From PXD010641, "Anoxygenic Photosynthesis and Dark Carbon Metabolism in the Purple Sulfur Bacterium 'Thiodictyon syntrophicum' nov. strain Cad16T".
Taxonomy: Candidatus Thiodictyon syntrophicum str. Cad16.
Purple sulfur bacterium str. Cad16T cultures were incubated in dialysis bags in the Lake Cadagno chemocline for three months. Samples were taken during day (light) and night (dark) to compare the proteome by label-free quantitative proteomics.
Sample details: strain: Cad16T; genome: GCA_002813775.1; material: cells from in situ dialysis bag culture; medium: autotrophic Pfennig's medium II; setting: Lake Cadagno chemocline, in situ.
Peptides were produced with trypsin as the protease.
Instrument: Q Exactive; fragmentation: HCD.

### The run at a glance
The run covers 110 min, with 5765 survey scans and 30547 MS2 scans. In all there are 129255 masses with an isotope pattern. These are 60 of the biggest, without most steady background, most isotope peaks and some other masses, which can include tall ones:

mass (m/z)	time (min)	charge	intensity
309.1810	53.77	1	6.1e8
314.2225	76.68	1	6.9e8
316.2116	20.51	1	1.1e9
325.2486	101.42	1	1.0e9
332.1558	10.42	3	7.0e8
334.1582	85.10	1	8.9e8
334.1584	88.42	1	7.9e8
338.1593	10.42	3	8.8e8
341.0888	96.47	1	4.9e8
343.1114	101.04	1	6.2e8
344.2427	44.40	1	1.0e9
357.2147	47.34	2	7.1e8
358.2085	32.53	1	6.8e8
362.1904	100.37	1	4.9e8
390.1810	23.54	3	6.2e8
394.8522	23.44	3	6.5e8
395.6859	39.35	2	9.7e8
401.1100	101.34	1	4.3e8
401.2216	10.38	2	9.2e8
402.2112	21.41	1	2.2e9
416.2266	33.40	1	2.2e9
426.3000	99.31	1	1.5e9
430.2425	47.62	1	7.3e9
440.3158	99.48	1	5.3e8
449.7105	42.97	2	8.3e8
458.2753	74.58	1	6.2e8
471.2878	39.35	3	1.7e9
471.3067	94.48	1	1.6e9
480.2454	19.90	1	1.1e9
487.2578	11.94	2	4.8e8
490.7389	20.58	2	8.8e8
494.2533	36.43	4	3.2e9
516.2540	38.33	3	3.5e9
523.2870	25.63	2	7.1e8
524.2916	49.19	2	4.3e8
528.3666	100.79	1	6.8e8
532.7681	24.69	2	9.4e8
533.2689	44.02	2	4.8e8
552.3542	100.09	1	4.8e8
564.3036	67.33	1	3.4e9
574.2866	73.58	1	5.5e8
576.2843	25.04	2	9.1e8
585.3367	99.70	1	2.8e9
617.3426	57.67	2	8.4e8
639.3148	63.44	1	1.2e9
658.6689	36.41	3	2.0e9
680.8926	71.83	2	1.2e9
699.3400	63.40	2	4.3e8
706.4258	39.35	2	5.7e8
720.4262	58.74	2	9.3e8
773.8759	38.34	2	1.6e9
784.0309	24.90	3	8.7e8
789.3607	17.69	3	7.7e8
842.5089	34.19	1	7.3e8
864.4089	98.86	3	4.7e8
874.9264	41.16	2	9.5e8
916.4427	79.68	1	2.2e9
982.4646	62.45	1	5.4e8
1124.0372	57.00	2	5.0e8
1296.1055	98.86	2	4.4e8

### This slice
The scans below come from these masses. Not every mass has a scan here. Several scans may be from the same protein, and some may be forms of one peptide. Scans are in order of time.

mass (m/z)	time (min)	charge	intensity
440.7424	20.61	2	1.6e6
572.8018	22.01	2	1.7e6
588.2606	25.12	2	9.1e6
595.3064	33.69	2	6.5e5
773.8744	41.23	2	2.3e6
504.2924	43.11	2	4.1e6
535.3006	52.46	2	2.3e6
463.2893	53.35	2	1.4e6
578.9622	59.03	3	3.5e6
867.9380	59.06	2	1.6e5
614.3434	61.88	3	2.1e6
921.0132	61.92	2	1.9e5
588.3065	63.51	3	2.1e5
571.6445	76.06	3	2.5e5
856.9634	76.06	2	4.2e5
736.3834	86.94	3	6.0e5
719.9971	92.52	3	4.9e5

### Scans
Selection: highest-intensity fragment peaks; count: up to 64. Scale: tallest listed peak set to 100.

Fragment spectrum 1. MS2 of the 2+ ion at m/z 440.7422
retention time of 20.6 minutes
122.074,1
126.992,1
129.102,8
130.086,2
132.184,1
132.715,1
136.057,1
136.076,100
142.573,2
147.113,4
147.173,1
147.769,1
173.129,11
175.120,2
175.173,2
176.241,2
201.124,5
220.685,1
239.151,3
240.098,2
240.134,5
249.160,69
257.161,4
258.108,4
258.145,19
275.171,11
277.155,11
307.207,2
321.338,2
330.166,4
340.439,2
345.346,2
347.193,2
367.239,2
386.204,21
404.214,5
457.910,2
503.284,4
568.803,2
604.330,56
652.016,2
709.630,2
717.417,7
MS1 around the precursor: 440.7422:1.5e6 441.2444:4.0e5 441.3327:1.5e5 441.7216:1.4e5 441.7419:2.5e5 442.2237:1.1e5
Possible identities:
#1 YLTVEQK, 99%
From: Protein HflC (THSYN_15665, A0A2K8U9J6, Candidatus Thiodictyon)
Annotated peaks: y1 147.11 | y2 275.17 | y3 404.21 | y4 503.28 | y5 604.33 | y6 717.42 | b2 277.16 | y1-H2O 129.10 | y1-NH3 130.09 | y2-H2O 257.16 | y2-NH3 258.15 | y3-H2O 386.20 | a2 249.16 | internal TV-CO 173.13 | internal TV 201.12 | internal EQ-H2O 240.10 | internal EQ 258.11 | internal TVE 330.17 | immonium Y 136.08

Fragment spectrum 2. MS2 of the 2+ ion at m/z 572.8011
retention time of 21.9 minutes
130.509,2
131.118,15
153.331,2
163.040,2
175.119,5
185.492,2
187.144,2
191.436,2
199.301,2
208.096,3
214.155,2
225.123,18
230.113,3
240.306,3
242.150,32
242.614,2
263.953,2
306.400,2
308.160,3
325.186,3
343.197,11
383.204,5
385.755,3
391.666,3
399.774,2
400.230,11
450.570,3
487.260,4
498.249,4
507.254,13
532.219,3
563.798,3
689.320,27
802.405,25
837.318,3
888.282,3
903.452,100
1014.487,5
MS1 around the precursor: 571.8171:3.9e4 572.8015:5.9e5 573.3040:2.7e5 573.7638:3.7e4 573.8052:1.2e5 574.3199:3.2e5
Possible identities:
#1 IQTLDSSPQR, 99%
From: Protein HflC (THSYN_15665, A0A2K8U9J6, Candidatus Thiodictyon)
Annotated peaks: y1 175.12 | y3 400.23 | y4 487.26 | y6 689.32 | y7 802.41 | y8 903.45 | b2 242.15 | b3 343.20 | y3-NH3 383.20 | y9-NH3 1014.49 | y9-H2O²⁺ 507.25 | b2-NH3 225.12 | b3-H2O 325.19 | a2 214.16 | precursor-H2O²⁺ 563.80 | internal QT 230.11

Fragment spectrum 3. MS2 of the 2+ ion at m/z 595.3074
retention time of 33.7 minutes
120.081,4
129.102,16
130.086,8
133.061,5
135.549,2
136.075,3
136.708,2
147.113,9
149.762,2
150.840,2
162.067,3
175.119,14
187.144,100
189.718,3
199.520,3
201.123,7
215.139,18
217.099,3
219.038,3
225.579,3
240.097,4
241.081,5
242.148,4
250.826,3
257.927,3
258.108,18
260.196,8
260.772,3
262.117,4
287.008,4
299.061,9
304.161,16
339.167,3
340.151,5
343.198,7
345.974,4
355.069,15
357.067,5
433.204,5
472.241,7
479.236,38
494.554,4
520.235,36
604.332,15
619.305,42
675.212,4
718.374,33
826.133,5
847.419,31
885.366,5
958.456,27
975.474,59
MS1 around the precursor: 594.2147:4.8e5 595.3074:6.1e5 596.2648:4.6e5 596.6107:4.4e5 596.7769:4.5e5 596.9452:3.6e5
Possible identities:
#1 TIQEVVSEER, 99%
From: Protein HflC (THSYN_15665, A0A2K8U9J6, Candidatus Thiodictyon)
Annotated peaks: y1 175.12 | y2 304.16 | y3 433.20 | y4 520.24 | y5 619.31 | y6 718.37 | y7 847.42 | y8 975.47 | b2 215.14 | b3 343.20 | b4 472.24 | y8-NH3 958.46 | y8-H2O²⁺ 479.24 | a2 187.14 | internal QE-H2O 240.10 | internal IQ 242.15 | internal QE 258.11

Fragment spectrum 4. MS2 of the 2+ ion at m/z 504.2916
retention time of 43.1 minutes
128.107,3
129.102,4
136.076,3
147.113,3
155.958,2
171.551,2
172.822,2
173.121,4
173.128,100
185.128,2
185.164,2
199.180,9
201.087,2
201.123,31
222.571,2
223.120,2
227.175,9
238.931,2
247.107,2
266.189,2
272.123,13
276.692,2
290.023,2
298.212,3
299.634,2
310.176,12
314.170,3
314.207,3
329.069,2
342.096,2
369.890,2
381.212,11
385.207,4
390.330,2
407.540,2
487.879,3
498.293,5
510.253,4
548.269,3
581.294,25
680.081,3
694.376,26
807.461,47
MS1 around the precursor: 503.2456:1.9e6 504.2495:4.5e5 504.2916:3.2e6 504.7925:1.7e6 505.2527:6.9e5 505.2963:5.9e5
Possible identities:
#1 TVILAEAYK, 99%
From: Protein HflC (THSYN_15665, A0A2K8U9J6, Candidatus Thiodictyon)
Annotated peaks: y1 147.11 | y2 310.18 | y3 381.21 | y4 510.25 | y5 581.29 | y6 694.38 | y7 807.46 | b2 201.12 | b3 314.21 | y1-H2O 129.10 | a2 173.13 | internal LA 185.13 | internal IL-CO 199.18 | internal AE 201.09 | internal IL 227.18 | internal AEA 272.12 | internal ILA 298.21 | internal LAE 314.17 | internal LAEA 385.21 | immonium Y 136.08

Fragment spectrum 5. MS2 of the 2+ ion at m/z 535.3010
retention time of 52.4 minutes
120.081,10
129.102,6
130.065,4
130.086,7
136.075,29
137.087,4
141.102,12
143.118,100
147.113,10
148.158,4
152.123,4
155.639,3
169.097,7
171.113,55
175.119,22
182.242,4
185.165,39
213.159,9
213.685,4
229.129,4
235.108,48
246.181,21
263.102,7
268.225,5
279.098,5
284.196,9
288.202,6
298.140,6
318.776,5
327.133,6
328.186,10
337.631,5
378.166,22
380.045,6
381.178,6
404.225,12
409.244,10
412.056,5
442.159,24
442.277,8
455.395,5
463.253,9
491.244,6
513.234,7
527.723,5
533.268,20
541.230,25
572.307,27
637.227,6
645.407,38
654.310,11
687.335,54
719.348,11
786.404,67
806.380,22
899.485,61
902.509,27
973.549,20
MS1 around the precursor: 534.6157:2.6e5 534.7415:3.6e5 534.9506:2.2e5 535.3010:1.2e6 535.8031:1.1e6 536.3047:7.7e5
Possible identities:
#1 AVIVDYYVK, 99%
From: Protein HflC (THSYN_15665, A0A2K8U9J6, Candidatus Thiodictyon)
Annotated peaks: y1 147.11 | y2 246.18 | y3 409.24 | y4 572.31 | y5 687.34 | y6 786.40 | y7 899.49 | b2 171.11 | b3 284.20 | y1-H2O 129.10 | y1-NH3 130.09 | a2 143.12 | internal VI-CO 185.17 | internal VI 213.16 | internal DY 279.10 | internal YY 327.13 | internal IVD 328.19 | internal VDY 378.17 | internal DYY 442.16 | internal VDYY 541.23 | immonium Y 136.08

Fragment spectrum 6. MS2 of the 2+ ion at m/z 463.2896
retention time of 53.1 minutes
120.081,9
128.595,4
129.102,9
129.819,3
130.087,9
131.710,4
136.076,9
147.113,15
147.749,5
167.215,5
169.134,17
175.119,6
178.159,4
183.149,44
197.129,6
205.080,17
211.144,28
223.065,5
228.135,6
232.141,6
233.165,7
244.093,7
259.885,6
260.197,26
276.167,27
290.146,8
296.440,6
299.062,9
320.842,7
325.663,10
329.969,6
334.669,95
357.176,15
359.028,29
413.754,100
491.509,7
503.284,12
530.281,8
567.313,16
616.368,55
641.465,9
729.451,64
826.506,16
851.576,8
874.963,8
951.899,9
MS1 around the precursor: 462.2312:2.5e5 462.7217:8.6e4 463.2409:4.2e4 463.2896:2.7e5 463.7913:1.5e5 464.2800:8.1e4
Possible identities:
#1 VPLLNEIK, 95%
From: Protein HflC (THSYN_15665, A0A2K8U9J6, Candidatus Thiodictyon)
Annotated peaks: y1 147.11 | y2 260.20 | y4 503.28 | y5 616.37 | y6 729.45 | y7 826.51 | y7²⁺ 413.75 | b2 197.13 | y1-H2O 129.10 | y1-NH3 130.09 | a2 169.13 | internal PL-CO 183.15 | internal PL 211.14 | internal LN 228.14 | internal NE 244.09 | internal LNE 357.18 | internal PLLNE 567.31

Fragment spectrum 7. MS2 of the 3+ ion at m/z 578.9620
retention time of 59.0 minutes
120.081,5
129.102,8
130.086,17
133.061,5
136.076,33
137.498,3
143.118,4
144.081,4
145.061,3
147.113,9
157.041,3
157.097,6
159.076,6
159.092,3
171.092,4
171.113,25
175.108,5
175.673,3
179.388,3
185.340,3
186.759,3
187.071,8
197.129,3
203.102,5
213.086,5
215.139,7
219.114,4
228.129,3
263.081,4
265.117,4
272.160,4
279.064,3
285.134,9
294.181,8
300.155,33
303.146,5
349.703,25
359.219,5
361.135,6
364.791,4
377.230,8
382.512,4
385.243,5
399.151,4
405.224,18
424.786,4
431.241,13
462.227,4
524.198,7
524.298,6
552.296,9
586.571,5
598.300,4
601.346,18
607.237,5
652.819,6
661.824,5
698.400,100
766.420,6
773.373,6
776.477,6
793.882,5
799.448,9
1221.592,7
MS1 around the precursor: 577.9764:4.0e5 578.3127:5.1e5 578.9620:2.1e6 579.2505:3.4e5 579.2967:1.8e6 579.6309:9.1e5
Possible identities:
#1 LGEITGSDYTPGLHFK, 99%
From: Protein HflC (THSYN_15665, A0A2K8U9J6, Candidatus Thiodictyon)
Annotated peaks: y1 147.11 | y2 294.18 | y3 431.24 | y5 601.35 | y6 698.40 | y6²⁺ 349.70 | y7 799.45 | y11 1221.59 | y12²⁺ 661.82 | b2 171.11 | b3 300.16 | b8 773.37 | y1-H2O 129.10 | y1-NH3 130.09 | y12-H2O²⁺ 652.82 | a2 143.12 | a3 272.16 | internal GS 145.06 | internal TG 159.08 | internal GE 187.07 | internal IT-H2O 197.13 | internal IT 215.14 | internal YT 265.12 | internal HF 285.13 | internal TGSD 361.14 | internal PGLH 405.22 | internal PGLHF 552.30 | immonium F 120.08 | immonium Y 136.08

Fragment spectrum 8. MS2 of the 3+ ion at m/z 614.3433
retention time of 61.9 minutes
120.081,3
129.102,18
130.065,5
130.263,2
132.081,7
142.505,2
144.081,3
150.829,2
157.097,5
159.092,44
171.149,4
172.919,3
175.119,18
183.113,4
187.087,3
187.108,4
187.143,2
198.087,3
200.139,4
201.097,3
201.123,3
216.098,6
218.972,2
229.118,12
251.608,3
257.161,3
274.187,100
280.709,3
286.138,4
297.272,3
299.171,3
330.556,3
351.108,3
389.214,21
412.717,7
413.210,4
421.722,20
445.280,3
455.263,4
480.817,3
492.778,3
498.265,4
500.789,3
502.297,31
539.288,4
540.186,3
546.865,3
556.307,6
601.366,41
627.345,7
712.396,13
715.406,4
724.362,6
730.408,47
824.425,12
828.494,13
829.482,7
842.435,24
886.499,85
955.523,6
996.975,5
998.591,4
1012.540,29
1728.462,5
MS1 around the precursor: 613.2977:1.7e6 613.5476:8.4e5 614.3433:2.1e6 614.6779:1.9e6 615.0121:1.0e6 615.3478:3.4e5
Possible identities:
#1 KADLQANTLGVEVIDVR, 99%
From: Protein HflC (THSYN_15665, A0A2K8U9J6, Candidatus Thiodictyon)
Annotated peaks: y1 175.12 | y2 274.19 | y3 389.21 | y4 502.30 | y5 601.37 | y6 730.41 | y7 829.48 | y8 886.50 | b2 200.14 | b5 556.31 | b6 627.35 | b8 842.44 | b8²⁺ 421.72 | b9 955.52 | b10 1012.54 | y2-NH3 257.16 | y6-H2O 712.40 | b2-NH3 183.11 | b7-NH3 724.36 | b8-H2O 824.43 | b8-H2O²⁺ 412.72 | b8-NH3²⁺ 413.21 | b10-NH3²⁺ 498.27 | internal GV-CO 129.10 | internal GV 157.10 | internal NT-H2O 198.09 | internal DL-CO 201.12 | internal NT 216.10 | internal DL 229.12 | internal GVE 286.14

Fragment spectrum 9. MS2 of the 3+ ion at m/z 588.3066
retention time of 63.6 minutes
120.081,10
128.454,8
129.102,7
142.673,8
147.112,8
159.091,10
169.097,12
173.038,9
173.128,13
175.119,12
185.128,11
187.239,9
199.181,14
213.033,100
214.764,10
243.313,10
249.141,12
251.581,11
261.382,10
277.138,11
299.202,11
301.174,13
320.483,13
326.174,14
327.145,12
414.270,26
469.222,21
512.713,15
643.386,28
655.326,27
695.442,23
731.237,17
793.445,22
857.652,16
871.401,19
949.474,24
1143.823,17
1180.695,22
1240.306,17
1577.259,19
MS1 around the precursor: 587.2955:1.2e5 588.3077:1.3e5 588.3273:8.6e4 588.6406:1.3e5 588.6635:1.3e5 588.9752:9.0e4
Possible identities:
#1 KIDLPPEVSESVYMR, 90%
From: Protein HflC (THSYN_15665, A0A2K8U9J6, Candidatus Thiodictyon)
Annotated peaks: y1 175.12 | y3 469.22 | y5 655.33 | y7 871.40 | b7 793.45

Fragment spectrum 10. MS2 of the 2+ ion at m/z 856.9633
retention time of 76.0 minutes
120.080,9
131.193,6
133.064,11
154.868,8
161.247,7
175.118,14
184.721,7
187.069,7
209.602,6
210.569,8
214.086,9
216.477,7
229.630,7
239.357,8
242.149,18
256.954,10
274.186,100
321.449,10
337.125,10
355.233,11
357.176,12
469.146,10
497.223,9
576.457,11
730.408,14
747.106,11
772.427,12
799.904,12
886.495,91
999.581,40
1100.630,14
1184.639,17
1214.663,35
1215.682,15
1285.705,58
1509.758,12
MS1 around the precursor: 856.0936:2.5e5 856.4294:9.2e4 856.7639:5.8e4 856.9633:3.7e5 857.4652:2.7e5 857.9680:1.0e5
Compared with scan 8, this peptide measures about 128.10 Da lighter. Recurring here: that scan's y1, y2, y6 and y8.
Possible identities:
#1 ADLQANTLGVEVIDVR, 99%
From: Protein HflC (THSYN_15665, A0A2K8U9J6, Candidatus Thiodictyon)
Annotated peaks: y1 175.12 | y2 274.19 | y6 730.41 | y8 886.50 | y9 999.58 | y10 1100.63 | y11 1214.66 | y12 1285.71 | b2 187.07 | internal LQ 242.15 | internal DLQ 357.18

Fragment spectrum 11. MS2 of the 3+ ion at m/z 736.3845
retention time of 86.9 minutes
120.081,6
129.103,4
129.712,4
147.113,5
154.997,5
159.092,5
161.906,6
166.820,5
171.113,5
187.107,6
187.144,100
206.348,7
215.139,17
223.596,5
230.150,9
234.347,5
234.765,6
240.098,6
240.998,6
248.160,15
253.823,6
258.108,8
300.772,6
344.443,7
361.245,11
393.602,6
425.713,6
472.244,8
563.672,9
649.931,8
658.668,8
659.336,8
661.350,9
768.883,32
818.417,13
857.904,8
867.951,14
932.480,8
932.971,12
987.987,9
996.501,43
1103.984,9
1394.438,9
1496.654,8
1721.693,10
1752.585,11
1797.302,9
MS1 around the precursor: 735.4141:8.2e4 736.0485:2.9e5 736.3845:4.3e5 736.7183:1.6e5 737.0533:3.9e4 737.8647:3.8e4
Possible identities:
#1 TIQEVVSEERTELMAELTK isolated at M+1, 90%
From: Protein HflC (THSYN_15665, A0A2K8U9J6, Candidatus Thiodictyon)
Annotated peaks: y1 147.11 | y2 248.16 | y3 361.25 | y13²⁺ 768.88 | y14²⁺ 818.42 | y15²⁺ 867.95 | y16²⁺ 932.48 | y17²⁺ 996.50 | b2 215.14 | b4 472.24 | y1-H2O 129.10 | y2-H2O 230.15 | y17-NH3²⁺ 987.99 | a2 187.14 | internal VS 187.11 | internal QE-H2O 240.10 | internal QE 258.11

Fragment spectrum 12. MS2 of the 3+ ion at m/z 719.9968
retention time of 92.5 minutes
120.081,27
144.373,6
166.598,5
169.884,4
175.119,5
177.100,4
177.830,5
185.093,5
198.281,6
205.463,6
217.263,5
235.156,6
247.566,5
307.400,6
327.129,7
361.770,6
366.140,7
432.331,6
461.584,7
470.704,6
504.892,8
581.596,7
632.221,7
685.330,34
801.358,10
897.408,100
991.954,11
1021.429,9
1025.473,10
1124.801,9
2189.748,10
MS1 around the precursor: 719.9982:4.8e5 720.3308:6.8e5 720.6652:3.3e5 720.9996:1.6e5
Possible identities:
#1 GAFGPGGDMMVLQPDSEFFR, 60%
From: Protein HflC (THSYN_15665, A0A2K8U9J6, Candidatus Thiodictyon), if the peptide is right
Annotated peaks: y1 175.12 | y5 685.33 | y7 897.41 | y8 1025.47 | internal PGGD 327.13 | immonium F 120.08

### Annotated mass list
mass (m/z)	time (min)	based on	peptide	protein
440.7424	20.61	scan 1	YLTVEQK	Protein HflC (A0A2K8U9J6)
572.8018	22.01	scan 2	IQTLDSSPQR	Protein HflC (A0A2K8U9J6)
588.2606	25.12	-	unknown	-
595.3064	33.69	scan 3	TIQEVVSEER	Protein HflC (A0A2K8U9J6)
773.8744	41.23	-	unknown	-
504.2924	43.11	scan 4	TVILAEAYK	Protein HflC (A0A2K8U9J6)
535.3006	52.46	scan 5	AVIVDYYVK	Protein HflC (A0A2K8U9J6)
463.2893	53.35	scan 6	VPLLNEIK	Protein HflC (A0A2K8U9J6)
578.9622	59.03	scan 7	LGEITGSDYTPGLHFK	Protein HflC (A0A2K8U9J6)
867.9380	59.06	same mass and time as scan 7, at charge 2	LGEITGSDYTPGLHFK	Protein HflC (A0A2K8U9J6)
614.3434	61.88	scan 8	KADLQANTLGVEVIDVR	Protein HflC (A0A2K8U9J6)
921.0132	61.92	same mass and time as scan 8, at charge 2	KADLQANTLGVEVIDVR	Protein HflC (A0A2K8U9J6)
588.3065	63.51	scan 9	KIDLPPEVSESVYMR	Protein HflC (A0A2K8U9J6)
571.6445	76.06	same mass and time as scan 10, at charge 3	ADLQANTLGVEVIDVR	Protein HflC (A0A2K8U9J6)
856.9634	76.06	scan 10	ADLQANTLGVEVIDVR	Protein HflC (A0A2K8U9J6)
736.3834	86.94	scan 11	TIQEVVSEERTELMAELTK isolated at M+1	Protein HflC (A0A2K8U9J6)
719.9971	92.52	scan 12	GAFGPGGDMMVLQPDSEFFR (uncertain)	Protein HflC (A0A2K8U9J6), if the peptide is right

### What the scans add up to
- Scans 1, 2, 3, 4, 5, 6, 7, 8, 9, 10 and 11: 11 peptides of Protein HflC (THSYN_15665, A0A2K8U9J6, Candidatus Thiodictyon). These scans cover residues 40-63, 69-94, 134-169, 172-186 and 218-226 of its 295 residues. Scan 12 may belong here too.